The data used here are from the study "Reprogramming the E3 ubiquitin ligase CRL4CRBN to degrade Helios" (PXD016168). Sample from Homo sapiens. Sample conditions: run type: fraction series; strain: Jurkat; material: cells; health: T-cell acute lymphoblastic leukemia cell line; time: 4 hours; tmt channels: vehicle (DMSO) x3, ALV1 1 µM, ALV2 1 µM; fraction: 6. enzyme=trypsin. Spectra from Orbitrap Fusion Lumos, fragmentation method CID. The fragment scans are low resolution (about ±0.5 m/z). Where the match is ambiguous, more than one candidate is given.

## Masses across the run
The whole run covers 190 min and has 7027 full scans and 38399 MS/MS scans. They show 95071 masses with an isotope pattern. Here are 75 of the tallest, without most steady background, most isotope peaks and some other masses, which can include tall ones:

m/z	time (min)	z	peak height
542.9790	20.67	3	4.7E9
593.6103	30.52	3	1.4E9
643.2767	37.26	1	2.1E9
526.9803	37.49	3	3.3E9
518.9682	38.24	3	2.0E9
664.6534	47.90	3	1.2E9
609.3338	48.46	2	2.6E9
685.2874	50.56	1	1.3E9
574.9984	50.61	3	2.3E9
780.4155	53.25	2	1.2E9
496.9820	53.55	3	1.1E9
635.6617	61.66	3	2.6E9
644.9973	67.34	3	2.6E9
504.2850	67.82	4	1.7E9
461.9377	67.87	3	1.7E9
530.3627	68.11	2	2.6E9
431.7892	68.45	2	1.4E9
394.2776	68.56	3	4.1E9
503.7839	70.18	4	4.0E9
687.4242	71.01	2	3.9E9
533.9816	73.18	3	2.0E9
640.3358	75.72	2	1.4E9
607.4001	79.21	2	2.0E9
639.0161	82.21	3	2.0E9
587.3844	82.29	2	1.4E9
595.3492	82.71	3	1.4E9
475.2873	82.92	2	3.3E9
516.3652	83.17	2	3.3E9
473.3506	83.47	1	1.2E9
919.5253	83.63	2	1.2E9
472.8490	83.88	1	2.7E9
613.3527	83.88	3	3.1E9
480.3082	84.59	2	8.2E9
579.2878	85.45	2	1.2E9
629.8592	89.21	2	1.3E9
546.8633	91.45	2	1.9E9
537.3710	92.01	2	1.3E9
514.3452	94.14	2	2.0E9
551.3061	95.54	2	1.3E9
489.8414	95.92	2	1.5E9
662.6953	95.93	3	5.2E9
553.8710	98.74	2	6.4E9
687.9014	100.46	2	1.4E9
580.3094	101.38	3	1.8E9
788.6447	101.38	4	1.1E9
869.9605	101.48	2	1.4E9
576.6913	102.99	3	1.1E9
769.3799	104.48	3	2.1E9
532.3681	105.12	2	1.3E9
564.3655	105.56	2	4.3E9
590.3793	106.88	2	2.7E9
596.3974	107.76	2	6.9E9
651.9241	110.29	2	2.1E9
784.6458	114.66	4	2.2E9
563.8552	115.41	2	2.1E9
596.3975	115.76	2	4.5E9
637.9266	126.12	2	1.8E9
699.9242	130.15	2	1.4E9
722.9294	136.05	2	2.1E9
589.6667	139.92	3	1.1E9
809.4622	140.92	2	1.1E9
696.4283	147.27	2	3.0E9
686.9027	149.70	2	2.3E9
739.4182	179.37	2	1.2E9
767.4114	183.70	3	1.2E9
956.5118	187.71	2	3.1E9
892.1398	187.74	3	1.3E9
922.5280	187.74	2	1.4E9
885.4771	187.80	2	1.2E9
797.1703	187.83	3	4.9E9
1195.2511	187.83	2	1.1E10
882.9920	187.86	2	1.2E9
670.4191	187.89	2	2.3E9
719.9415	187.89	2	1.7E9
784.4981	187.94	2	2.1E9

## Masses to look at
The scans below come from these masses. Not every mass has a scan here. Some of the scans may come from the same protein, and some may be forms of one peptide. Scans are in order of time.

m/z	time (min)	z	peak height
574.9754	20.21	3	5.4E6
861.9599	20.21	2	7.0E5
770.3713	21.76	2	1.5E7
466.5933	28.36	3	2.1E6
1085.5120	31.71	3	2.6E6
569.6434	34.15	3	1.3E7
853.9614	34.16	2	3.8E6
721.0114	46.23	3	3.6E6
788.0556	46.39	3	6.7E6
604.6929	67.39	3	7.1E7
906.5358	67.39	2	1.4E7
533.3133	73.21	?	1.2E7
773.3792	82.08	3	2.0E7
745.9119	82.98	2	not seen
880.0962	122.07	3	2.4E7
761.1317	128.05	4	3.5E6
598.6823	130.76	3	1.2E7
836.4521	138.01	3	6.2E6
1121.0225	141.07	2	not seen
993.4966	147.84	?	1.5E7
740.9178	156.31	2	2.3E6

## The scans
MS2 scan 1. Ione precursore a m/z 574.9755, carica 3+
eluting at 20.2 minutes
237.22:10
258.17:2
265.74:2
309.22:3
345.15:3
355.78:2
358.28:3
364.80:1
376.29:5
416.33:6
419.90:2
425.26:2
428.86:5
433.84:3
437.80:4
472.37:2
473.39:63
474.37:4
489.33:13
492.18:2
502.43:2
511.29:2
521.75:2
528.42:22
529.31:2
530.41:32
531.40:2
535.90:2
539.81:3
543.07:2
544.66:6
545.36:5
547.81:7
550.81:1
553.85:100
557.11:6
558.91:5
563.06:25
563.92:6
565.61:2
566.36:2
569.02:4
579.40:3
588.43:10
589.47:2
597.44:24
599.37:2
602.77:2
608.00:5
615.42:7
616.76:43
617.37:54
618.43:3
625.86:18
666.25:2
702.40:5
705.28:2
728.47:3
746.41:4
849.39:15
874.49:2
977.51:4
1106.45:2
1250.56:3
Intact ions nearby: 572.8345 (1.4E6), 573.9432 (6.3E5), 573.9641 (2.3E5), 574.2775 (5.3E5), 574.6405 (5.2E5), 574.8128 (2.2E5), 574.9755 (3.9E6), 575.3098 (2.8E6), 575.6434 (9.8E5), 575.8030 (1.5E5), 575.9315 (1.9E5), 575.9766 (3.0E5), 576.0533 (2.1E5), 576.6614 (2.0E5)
Peptide candidates:
1. (+229.16)-QGISSM(+15.99)QESGPK(+229.16)	high
Protein: Transcription initiation factor IIE subunit beta (GTF2E2, P29084)
Peak identities:
* 553.85 = b8++
* 473.39 = y2
* 617.37 = y4
* 616.76 = b10-H2O++
* 530.41 = y3
* 597.44 = b9++ or b4-H2O
* 528.42 = b3
* 625.86 = b10++
* 849.39 = b6
* 489.33 = b7++
* 237.22 = y2++
* 588.43 = b9-H2O++
* 615.42 = b4
* 416.33 = b6-H2O++
* 428.86 = y6-H2O++
* 376.29 = y1
* 702.40 = b5
* 977.51 = b7
* 437.80 = y6++
* 746.41 = y5
* 474.37 = y2 isotope
* 618.43 = y4 isotope
* 1250.56 = b10
* 728.47 = y5-H2O
* 309.22 = y4++
* 599.37 = y4-H2O
* 529.31 = b3 isotope
* 425.26 = b6++
* 531.40 = y3 isotope
* 874.49 = y6

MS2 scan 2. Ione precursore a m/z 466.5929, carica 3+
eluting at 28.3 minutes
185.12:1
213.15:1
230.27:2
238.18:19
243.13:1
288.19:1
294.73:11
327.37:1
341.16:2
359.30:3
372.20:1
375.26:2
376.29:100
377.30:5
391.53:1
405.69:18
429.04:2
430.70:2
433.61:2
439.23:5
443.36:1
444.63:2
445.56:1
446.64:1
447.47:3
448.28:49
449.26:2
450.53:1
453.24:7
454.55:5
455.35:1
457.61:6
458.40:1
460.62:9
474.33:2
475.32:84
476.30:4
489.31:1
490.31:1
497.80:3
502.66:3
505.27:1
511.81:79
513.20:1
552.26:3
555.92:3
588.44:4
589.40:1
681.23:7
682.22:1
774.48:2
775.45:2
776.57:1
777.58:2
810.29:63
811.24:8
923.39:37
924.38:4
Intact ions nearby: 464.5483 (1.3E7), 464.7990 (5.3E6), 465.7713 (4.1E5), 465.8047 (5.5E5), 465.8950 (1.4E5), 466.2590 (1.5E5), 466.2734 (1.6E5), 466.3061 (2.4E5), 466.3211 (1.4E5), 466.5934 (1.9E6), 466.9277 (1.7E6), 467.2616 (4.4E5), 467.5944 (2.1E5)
Peptide candidates:
1. (+229.16)-FLVQLDDYR	low
Protein: WD repeat-containing protein 41 (WDR41, Q9HAD4), if the peptide is right
Peak identities:
* 405.69 = y6++
* 460.62 = precursor-H2O+++
* 453.24 = y3
* 681.23 = y5
* 359.30 = b4++
* 682.22 = y5 isotope

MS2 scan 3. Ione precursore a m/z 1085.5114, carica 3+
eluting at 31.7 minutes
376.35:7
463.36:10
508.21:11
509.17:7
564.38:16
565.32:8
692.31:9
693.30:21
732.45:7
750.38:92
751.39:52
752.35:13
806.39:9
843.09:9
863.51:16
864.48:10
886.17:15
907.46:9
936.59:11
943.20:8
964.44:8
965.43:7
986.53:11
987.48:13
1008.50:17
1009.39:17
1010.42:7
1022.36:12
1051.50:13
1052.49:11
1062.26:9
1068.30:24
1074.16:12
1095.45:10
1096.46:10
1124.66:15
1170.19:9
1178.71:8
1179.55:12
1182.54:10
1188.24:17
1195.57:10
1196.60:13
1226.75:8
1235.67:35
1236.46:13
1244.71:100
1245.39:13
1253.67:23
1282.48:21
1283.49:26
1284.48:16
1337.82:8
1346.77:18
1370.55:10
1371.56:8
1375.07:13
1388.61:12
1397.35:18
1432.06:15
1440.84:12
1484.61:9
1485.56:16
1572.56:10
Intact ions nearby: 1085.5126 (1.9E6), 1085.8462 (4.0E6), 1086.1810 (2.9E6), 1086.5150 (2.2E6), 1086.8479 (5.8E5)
Peptide candidates:
1. (+229.16)-DYPSNTTSSTSNSGNETSGSSTIGETSK(+229.16)	high
Protein: Probable RNA-binding protein 23 (RBM23, Q86U06)
Peak identities:
* 750.38 = y5
* 751.39 = y5 isotope
* 1283.49 = b10
* 693.30 = y4
* 1282.48 = y11 or y24++
* 1008.50 = b7
* 564.38 = y3
* 1284.48 = b10 isotope
* 863.51 = y6
* 886.17 = y16++
* 1051.50 = y8
* 1196.60 = b22++
* 986.53 = y18++
* 508.21 = b2
* 1052.49 = y8 isotope
* 936.59 = b16++
* 1195.57 = y10
* 864.48 = y6 isotope
* 463.36 = y2
* 1095.45 = b8
* 1370.55 = b11
* 1182.54 = b9
* 806.39 = b5
* 1484.61 = b12
* 692.31 = b4
* 907.46 = b6
* 1371.56 = b11 isotope
* 964.44 = y7
* 1178.71 = y10-NH3
* 565.32 = y3 isotope
* 943.20 = y17++
* 376.35 = y1
* 732.45 = y5-H2O

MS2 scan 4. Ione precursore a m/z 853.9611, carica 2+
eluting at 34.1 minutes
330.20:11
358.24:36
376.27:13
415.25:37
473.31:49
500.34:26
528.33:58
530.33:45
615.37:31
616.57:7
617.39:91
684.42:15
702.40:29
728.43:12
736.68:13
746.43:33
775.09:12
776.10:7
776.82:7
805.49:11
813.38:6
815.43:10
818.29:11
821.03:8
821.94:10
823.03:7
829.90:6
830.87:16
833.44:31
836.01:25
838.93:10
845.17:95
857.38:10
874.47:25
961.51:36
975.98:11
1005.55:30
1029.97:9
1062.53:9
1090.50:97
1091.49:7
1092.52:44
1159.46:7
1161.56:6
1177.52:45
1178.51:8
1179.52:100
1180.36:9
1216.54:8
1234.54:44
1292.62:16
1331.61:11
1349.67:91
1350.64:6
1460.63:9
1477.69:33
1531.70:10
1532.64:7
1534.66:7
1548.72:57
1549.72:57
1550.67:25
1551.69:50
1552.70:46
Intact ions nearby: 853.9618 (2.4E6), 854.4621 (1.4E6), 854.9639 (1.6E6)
Relative to scan 1, the neutral mass is about 16.00 Da lighter. Recurring here: that scan's b4, b5, y1, y2, y3, y4, y5 and y6. Shifted by that mass: scan 1's b6 to 833.44, b7 to 961.51, b10 to 1234.54.
Peptide candidates:
1. (+229.16)-QGISSMQESGPK(+229.16)	high
Protein: Transcription initiation factor IIE subunit beta (GTF2E2, P29084)
Peak identities:
* 1179.52 = y9
* 1090.50 = b8
* 845.17 = precursor-H2O++
* 1349.67 = y11
* 617.39 = y4
* 528.33 = b3
* 473.31 = y2
* 1177.52 = b9
* 530.33 = y3
* 1234.54 = b10
* 1092.52 = y8
* 415.25 = b2
* 961.51 = b7
* 358.24 = b1
* 746.43 = y5
* 615.37 = b4
* 833.44 = b6
* 1005.55 = y7
* 702.40 = b5
* 500.34 = a3
* 874.47 = y6
* 1292.62 = y10
* 684.42 = b5-H2O
* 376.27 = y1
* 728.43 = y5-H2O
* 330.20 = a1
* 1331.61 = b11
* 857.38 = y6-NH3
* 815.43 = b6-H2O
* 1062.53 = a8
* 1180.36 = y9 isotope
* 1178.51 = b9 isotope
* 1216.54 = b10-H2O
* 1091.49 = b8 isotope
* 616.57 = b4 isotope
* 1159.46 = b9-H2O
* 1350.64 = y11 isotope
* 1161.56 = y9-H2O

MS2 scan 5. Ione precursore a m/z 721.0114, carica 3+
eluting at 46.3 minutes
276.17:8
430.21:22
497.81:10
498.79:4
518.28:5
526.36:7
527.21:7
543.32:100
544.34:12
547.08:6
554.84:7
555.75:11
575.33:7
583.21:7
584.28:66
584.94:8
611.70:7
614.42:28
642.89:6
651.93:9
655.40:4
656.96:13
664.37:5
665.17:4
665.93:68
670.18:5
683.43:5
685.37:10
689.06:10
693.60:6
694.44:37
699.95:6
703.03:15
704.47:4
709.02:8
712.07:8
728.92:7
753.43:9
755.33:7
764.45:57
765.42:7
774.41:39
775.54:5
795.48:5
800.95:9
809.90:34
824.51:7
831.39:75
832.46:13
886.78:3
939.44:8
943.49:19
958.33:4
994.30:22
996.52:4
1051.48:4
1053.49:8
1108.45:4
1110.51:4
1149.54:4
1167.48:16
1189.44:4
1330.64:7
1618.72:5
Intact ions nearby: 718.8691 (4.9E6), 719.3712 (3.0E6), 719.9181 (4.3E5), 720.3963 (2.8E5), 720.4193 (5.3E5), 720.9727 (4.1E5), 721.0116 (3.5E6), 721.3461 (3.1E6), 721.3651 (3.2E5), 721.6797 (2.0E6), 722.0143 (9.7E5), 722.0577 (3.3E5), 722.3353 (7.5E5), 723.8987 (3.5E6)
Peptide candidates:
1. (+229.16)-AEPPEADGGGGYGC(+57.02)APGLTR	high
Protein: Krueppel-like factor 2 (KLF2, Q9Y5W3)
Peak identities:
* 543.32 = y5
* 831.39 = y8
* 665.93 = b12++
* 584.28 = b11++
* 774.41 = y7
* 694.44 = b13++
* 809.90 = b15++
* 614.42 = y6
* 430.21 = b2
* 994.30 = b19++ or y9
* 943.49 = b18++
* 1167.48 = b11
* 656.96 = b12-H2O++
* 832.46 = y8 isotope
* 544.34 = y5 isotope
* 555.75 = b10++
* 497.81 = y9++
* 685.37 = b13-H2O++
* 800.95 = b15-H2O++
* 753.43 = b5
* 276.17 = y2
* 939.44 = b7
* 1053.49 = b9
* 583.21 = y12++
* 824.51 = b6
* 611.70 = y13++
* 554.84 = y11++
* 1330.64 = b12
* 775.54 = y7 isotope
* 1618.72 = b15
* 1051.48 = y10
* 1110.51 = b10
* 996.52 = b8
* 1149.54 = b11-H2O
* 1108.45 = y11

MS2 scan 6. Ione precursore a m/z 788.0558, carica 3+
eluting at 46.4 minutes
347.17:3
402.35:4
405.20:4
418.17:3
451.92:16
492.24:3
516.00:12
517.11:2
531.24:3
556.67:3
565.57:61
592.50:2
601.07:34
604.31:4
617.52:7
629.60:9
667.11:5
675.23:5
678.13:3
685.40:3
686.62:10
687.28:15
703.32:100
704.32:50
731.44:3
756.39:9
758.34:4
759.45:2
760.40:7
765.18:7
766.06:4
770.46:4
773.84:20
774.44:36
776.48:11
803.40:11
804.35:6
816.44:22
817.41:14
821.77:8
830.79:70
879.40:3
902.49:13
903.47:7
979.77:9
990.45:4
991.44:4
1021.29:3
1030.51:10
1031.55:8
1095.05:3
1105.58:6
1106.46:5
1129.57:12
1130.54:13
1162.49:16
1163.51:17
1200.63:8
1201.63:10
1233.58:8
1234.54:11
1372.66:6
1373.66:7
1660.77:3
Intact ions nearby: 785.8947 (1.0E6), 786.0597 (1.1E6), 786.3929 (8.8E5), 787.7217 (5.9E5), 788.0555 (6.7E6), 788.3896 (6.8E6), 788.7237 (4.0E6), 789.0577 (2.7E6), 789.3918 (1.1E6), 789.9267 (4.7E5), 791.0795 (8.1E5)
Peptide candidates: unassigned

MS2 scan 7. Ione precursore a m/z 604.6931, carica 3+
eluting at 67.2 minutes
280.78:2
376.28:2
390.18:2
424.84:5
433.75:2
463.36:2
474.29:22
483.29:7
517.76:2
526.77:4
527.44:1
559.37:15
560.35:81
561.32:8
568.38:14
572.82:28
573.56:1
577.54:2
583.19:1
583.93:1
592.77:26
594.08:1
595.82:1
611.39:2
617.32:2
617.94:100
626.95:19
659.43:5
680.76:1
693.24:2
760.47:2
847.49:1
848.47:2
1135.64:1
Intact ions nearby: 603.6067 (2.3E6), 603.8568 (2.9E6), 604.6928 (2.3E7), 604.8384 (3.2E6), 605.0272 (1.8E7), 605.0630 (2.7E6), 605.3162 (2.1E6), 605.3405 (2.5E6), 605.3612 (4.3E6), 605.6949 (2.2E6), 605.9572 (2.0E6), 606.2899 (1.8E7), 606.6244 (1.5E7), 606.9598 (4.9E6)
Peptide candidates:
1. (+229.16)-VPANPASVSTVPSK(+229.16)	high
Protein: Mitochondrial antiviral-signaling protein (MAVS, Q7Z434)
Peak identities:
* 617.94 = b11-H2O++
* 560.35 = y3
* 592.77 = y10-NH3++ or y10-H2O++
* 626.95 = b11++
* 568.38 = b10-H2O++
* 561.32 = y3 isotope
* 483.29 = b8++
* 659.43 = y4
* 526.77 = b9++
* 376.28 = y1
* 848.47 = b7-H2O
* 611.39 = b4

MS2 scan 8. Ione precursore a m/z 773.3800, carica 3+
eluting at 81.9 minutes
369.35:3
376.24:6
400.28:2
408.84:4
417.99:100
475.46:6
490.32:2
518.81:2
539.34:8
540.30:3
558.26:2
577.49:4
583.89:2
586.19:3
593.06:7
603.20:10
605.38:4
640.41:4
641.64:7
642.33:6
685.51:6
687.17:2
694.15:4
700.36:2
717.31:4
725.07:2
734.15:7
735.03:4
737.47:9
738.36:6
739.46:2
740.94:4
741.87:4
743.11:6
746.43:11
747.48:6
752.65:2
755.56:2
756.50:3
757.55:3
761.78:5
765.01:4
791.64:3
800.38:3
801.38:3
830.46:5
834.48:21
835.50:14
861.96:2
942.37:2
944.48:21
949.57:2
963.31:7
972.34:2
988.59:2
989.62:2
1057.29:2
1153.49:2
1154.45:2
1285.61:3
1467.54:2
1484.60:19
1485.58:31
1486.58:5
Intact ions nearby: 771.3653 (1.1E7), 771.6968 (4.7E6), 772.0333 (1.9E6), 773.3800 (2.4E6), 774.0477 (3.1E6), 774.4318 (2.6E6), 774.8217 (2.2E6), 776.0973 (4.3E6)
Peptide candidates:
1. (+229.16)-VATLNS(+79.97)EEESDPPTYK(+229.16)	medium
2. (+229.16)-VAT(+79.97)LNSEEESDPPTYK(+229.16)	very low
Protein: Vigilin (HDLBP, Q00341)
Peak identities for the leading candidate:
* 417.99 = y5++
* 834.48 = y5
* 1484.60 = b11
* 835.50 = y5 isotope
* 737.47 = y4
* 539.34 = y2
* 376.24 = y1
* 685.51 = b10++
* 738.36 = y4 isotope
* 577.49 = b8++
* 640.41 = y3
* 369.35 = y4++
* 540.30 = y2 isotope
* 1153.49 = b8
* 949.57 = y6
* 400.28 = b2

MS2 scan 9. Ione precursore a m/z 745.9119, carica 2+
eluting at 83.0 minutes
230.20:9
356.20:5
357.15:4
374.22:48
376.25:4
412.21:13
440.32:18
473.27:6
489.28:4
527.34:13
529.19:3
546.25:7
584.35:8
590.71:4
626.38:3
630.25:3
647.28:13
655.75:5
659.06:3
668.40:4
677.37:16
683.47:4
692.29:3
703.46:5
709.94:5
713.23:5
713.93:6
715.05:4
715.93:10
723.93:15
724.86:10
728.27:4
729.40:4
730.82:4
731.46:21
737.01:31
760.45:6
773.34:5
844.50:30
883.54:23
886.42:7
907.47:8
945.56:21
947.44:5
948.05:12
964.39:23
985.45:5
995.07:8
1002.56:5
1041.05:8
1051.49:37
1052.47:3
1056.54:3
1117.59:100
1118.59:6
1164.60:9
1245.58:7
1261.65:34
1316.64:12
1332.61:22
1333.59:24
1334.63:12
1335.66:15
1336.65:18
Peptide candidates:
1. (+229.16)-PISGFITGDQAR	high
Protein: Intersectin-1 (ITSN1, Q15811)
Peak identities:
* 1117.59 = b9
* 374.22 = y3
* 1051.49 = y10
* 737.01 = precursor-H2O++
* 844.50 = b6
* 964.39 = y9
* 731.46 = b5
* 945.56 = b7
* 440.32 = b2
* 527.34 = b3
* 647.28 = y6
* 412.21 = a2
* 1316.64 = b11
* 1164.60 = y11
* 584.35 = b4
* 907.47 = y8
* 546.25 = y5
* 1245.58 = b10
* 760.45 = y7
* 1118.59 = b9 isotope
* 356.20 = y3-H2O
* 703.46 = a5
* 1002.56 = b8
* 947.44 = y9-NH3
* 489.28 = y4
* 1052.47 = y10 isotope
* 630.25 = y6-NH3
* 529.19 = y5-NH3

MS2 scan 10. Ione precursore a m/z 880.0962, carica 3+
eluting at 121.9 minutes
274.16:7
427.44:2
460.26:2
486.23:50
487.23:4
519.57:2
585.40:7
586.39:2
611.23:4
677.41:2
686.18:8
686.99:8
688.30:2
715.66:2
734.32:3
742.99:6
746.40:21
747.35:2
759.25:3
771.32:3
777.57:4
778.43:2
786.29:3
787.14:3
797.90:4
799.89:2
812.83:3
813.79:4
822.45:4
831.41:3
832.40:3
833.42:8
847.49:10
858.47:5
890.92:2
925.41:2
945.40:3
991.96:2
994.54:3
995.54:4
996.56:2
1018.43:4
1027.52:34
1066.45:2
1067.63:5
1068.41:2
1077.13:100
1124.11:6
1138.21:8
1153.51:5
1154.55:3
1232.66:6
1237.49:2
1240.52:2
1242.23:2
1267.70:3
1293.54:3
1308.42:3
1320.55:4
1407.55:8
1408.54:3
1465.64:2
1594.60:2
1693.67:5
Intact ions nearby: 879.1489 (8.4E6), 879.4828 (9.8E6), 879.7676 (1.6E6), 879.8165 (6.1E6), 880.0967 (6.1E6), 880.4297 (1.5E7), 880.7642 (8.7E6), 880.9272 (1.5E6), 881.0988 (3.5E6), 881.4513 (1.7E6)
Peptide candidates:
1. (+229.16)-GSSDAVSPDTFTAEVSSDAVPDVR	high
Protein: Cell division cycle-associated protein 2 (CDCA2, Q69YH5)
Peak identities:
* 1077.13 = b20++
* 486.23 = y4
* 1027.52 = b19++ or b9-H2O
* 746.40 = b6
* 847.49 = b15++
* 833.42 = b7
* 274.16 = y2
* 585.40 = y5
* 1232.66 = b23++
* 858.47 = y8
* 1693.67 = b15
* 487.23 = y4 isotope
* 1018.43 = b19-H2O++
* 945.40 = y9
* 771.32 = y7
* 1293.54 = b11
* 747.35 = b6 isotope
* 925.41 = b17-H2O++
* 1465.64 = b13
* 1594.60 = b14
* 586.39 = y5 isotope
* 890.92 = b16++
* 991.96 = b18++

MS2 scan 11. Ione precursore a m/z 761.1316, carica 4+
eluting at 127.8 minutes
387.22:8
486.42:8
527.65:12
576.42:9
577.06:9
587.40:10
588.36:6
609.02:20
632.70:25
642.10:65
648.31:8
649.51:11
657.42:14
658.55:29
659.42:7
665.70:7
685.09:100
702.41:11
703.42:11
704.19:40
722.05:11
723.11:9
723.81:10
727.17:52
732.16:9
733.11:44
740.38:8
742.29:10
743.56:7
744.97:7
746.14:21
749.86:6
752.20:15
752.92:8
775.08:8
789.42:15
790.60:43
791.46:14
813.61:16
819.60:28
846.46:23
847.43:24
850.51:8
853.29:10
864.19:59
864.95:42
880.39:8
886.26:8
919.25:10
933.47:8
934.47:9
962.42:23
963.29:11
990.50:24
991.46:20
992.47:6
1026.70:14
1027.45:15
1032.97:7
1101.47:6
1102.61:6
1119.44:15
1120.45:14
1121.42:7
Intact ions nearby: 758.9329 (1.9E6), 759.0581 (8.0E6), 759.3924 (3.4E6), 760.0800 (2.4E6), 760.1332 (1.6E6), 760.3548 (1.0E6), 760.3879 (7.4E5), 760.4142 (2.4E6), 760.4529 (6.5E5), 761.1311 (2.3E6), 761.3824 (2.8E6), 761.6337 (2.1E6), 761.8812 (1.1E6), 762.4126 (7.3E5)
Peptide candidates:
1. (+229.16)-SIMEEC(+57.02)GGVHIHFPVEGSGSDTVVIR	high
Protein: Vigilin (HDLBP, Q00341)
Peak identities:
* 685.09 = b16+++
* 864.19 = b13++
* 733.11 = b18+++
* 790.60 = b12++
* 658.55 = y13++
* 990.50 = y10
* 846.46 = y8
* 962.42 = b15++ or b6-NH3
* 1119.44 = y11
* 789.42 = y7
* 1026.70 = b16++
* 702.41 = y6
* 722.05 = b11++
* 649.51 = y13-H2O++
* 587.40 = y5
* 732.16 = y14++
* 486.42 = y4
* 387.22 = y3
* 933.47 = y9
* 1101.47 = y11-H2O

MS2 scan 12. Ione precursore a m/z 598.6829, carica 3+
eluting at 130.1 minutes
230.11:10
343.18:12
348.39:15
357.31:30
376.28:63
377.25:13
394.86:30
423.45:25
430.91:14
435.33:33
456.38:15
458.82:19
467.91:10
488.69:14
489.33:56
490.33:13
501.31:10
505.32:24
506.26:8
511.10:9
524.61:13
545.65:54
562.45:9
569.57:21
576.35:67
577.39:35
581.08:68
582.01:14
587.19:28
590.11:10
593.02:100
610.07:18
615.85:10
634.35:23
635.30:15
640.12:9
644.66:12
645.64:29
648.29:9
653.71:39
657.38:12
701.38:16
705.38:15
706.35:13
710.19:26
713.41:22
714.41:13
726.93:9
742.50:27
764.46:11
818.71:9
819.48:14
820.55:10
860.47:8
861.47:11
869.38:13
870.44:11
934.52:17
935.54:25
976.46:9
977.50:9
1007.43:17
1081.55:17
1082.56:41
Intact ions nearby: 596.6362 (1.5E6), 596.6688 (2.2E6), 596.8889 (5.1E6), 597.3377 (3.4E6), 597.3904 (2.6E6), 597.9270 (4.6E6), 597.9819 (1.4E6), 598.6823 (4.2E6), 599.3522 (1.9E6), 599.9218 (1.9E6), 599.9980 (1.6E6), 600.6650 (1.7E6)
Peptide candidates:
1. (+229.16)-ISAFQSAFHSIK(+229.16)	high
Protein: Cell division cycle-associated protein 2 (CDCA2, Q69YH5)
Peak identities:
* 593.02 = precursor-H2O+++
* 576.35 = y3
* 376.28 = y1
* 489.33 = y2
* 653.71 = b10++
* 357.31 = y4++
* 710.19 = b11++
* 713.41 = y4
* 458.82 = b7-H2O++
* 610.07 = b9++
* 934.52 = b7
* 1081.55 = b8
* 430.91 = y5++
* 714.41 = y4 isotope
* 377.25 = y1 isotope
* 490.33 = y2 isotope
* 343.18 = b1
* 501.31 = b3
* 467.91 = b7++
* 648.29 = b4
* 860.47 = y5

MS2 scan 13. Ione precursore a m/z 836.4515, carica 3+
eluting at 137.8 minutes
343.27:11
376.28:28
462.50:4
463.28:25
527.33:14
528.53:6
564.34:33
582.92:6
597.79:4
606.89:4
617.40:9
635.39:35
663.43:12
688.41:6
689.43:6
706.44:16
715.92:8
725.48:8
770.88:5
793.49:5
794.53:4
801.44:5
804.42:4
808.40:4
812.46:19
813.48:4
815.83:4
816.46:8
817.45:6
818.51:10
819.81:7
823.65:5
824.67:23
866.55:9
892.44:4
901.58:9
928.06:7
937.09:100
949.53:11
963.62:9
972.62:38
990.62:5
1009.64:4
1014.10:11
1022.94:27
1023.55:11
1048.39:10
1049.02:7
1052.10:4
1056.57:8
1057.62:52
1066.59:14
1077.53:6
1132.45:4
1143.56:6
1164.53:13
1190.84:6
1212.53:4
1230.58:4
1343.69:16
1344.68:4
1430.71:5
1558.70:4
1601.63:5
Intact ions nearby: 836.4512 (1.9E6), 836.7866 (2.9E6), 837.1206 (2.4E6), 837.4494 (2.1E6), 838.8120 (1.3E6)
Peptide candidates:
1. (+229.16)-LPSPTSPFSSLSQDQAATSK(+229.16)	high
Protein: LIM domain only protein 7 (LMO7, Q8WWI1)
Peak identities:
* 937.09 = b16++
* 1057.62 = b19-H2O++
* 972.62 = b17++
* 635.39 = y4
* 564.34 = y3
* 376.28 = y1
* 1022.94 = b18++
* 463.28 = y2
* 812.46 = b6
* 706.44 = y5
* 1343.69 = b11
* 527.33 = b3
* 1066.59 = b19++
* 1164.53 = y9
* 663.43 = b11-H2O++
* 343.27 = b1
* 1014.10 = b18-H2O++
* 949.53 = y7
* 617.40 = y4-H2O
* 963.62 = b17-H2O++
* 901.58 = b15++
* 715.92 = b12++
* 816.46 = y6-H2O
* 725.48 = b5
* 1056.57 = b8
* 928.06 = b16-H2O++
* 582.92 = y9++
* 1077.53 = y8
* 1143.56 = b9
* 689.43 = y5-NH3
* 688.41 = y5-H2O
* 770.88 = b13-H2O++
* 1430.71 = b12
* 1230.58 = b10
* 1344.68 = b11 isotope
* 606.89 = b10-H2O++
* 813.48 = b6 isotope
* 1558.70 = b13

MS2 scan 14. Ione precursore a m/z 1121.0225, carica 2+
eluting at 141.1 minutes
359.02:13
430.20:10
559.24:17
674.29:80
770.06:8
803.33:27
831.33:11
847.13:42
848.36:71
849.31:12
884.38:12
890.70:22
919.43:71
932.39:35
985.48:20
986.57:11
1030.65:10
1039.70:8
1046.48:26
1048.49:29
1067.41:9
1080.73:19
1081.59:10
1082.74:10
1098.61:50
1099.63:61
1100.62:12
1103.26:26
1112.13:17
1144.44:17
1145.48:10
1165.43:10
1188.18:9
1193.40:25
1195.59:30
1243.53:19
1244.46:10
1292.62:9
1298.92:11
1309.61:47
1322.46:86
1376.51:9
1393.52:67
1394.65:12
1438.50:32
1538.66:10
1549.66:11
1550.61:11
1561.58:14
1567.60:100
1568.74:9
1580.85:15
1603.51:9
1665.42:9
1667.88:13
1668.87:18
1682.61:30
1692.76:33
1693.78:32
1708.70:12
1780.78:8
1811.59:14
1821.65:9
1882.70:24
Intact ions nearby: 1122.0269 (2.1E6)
Peptide candidates:
1. (+229.16)-EAEDEENFEAPAFLNMR	high
Protein: Cell division cycle-associated protein 2 (CDCA2, Q69YH5)
Peak identities:
* 1567.60 = y13
* 1322.46 = b9
* 674.29 = b4
* 919.43 = y8
* 848.36 = y7
* 1393.52 = b10
* 1309.61 = y11
* 932.39 = b6
* 1438.50 = y12
* 1195.59 = y10
* 1682.61 = y14
* 1048.49 = y9
* 803.33 = b5
* 1046.48 = b7
* 1193.40 = b8
* 1882.70 = y16
* 559.24 = b3
* 1112.13 = precursor-H2O++
* 1561.58 = b12
* 1811.59 = y15
* 359.02 = b1
* 1394.65 = b10 isotope
* 849.31 = y7 isotope
* 1708.70 = b13
* 1549.66 = y13-H2O
* 831.33 = y7-NH3
* 430.20 = b2
* 1165.43 = a8
* 1292.62 = y11-NH3
* 1821.65 = b14
* 1568.74 = y13 isotope
* 1376.51 = b10-NH3

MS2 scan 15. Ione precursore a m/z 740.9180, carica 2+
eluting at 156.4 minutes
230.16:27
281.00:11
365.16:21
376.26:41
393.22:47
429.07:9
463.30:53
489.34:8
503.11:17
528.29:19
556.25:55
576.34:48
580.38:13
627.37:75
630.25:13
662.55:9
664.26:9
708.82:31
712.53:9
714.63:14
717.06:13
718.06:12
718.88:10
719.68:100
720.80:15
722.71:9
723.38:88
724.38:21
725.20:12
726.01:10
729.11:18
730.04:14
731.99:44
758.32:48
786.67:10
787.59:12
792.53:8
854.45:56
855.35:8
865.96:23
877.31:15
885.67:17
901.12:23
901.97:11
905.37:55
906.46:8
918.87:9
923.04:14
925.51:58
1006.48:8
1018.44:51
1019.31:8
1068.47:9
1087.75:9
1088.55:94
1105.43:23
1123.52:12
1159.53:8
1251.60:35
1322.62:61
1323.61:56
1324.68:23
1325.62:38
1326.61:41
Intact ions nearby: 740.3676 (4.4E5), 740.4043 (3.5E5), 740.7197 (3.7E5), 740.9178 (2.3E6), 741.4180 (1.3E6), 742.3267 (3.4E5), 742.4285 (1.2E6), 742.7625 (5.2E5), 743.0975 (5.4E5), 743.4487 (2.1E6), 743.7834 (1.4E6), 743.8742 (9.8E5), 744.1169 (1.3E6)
Peptide candidates:
1. (+229.16)-YYAMFLSK(+229.16)	high
Protein: E3 ubiquitin-protein ligase UBR3 (UBR3, Q6ZT12)
Peak identities:
* 1088.55 = y7
* 723.38 = y4
* 627.37 = b3
* 925.51 = y6
* 854.45 = y5
* 905.37 = b5
* 556.25 = b2
* 463.30 = y2
* 1018.44 = b6
* 758.32 = b4
* 576.34 = y3
* 393.22 = b1
* 731.99 = precursor-H2O++
* 376.26 = y1
* 1105.43 = b7
* 724.38 = y4 isotope
* 365.16 = a1
* 528.29 = a2
* 855.35 = y5 isotope
* 906.46 = b5 isotope
* 1019.31 = b6 isotope

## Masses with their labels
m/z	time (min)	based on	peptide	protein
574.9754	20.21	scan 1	(+229.16)-QGISSM(+15.99)QESGPK(+229.16)	GTF2E2
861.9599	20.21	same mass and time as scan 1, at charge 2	(+229.16)-QGISSM(+15.99)QESGPK(+229.16)	GTF2E2
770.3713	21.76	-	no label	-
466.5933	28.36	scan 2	(+229.16)-FLVQLDDYR (uncertain)	WDR41, if the peptide is right
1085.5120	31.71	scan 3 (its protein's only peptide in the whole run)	(+229.16)-DYPSNTTSSTSNSGNETSGSSTIGETSK(+229.16)	RBM23 (rests on one peptide)
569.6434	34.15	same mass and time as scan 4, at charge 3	(+229.16)-QGISSMQESGPK(+229.16)	GTF2E2
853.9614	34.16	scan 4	(+229.16)-QGISSMQESGPK(+229.16)	GTF2E2
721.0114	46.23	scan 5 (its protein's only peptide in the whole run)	(+229.16)-AEPPEADGGGGYGC(+57.02)APGLTR	KLF2 (rests on one peptide)
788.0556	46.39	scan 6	no label	-
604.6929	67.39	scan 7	(+229.16)-VPANPASVSTVPSK(+229.16)	MAVS
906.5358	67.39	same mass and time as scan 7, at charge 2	(+229.16)-VPANPASVSTVPSK(+229.16)	MAVS
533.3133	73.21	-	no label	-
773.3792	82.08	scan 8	(+229.16)-VATLNS(+79.97)EEESDPPTYK(+229.16) (site uncertain)	HDLBP
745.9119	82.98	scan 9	(+229.16)-PISGFITGDQAR	ITSN1
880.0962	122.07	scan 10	(+229.16)-GSSDAVSPDTFTAEVSSDAVPDVR	CDCA2
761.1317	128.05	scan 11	(+229.16)-SIMEEC(+57.02)GGVHIHFPVEGSGSDTVVIR	HDLBP
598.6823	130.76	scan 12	(+229.16)-ISAFQSAFHSIK(+229.16)	CDCA2
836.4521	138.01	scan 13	(+229.16)-LPSPTSPFSSLSQDQAATSK(+229.16)	LMO7
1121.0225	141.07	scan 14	(+229.16)-EAEDEENFEAPAFLNMR	CDCA2
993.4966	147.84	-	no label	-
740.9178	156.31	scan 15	(+229.16)-YYAMFLSK(+229.16)	UBR3

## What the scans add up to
- Scans 8 and 11: 2 peptides of Vigilin (HDLBP, Q00341). These scans cover residues 26-41 and 678-703 of its 1268 residues.
- Scans 10, 12 and 14: 3 peptides of Cell division cycle-associated protein 2 (CDCA2, Q69YH5). These scans cover residues 145-156, 285-308 and 372-388 of its 1023 residues.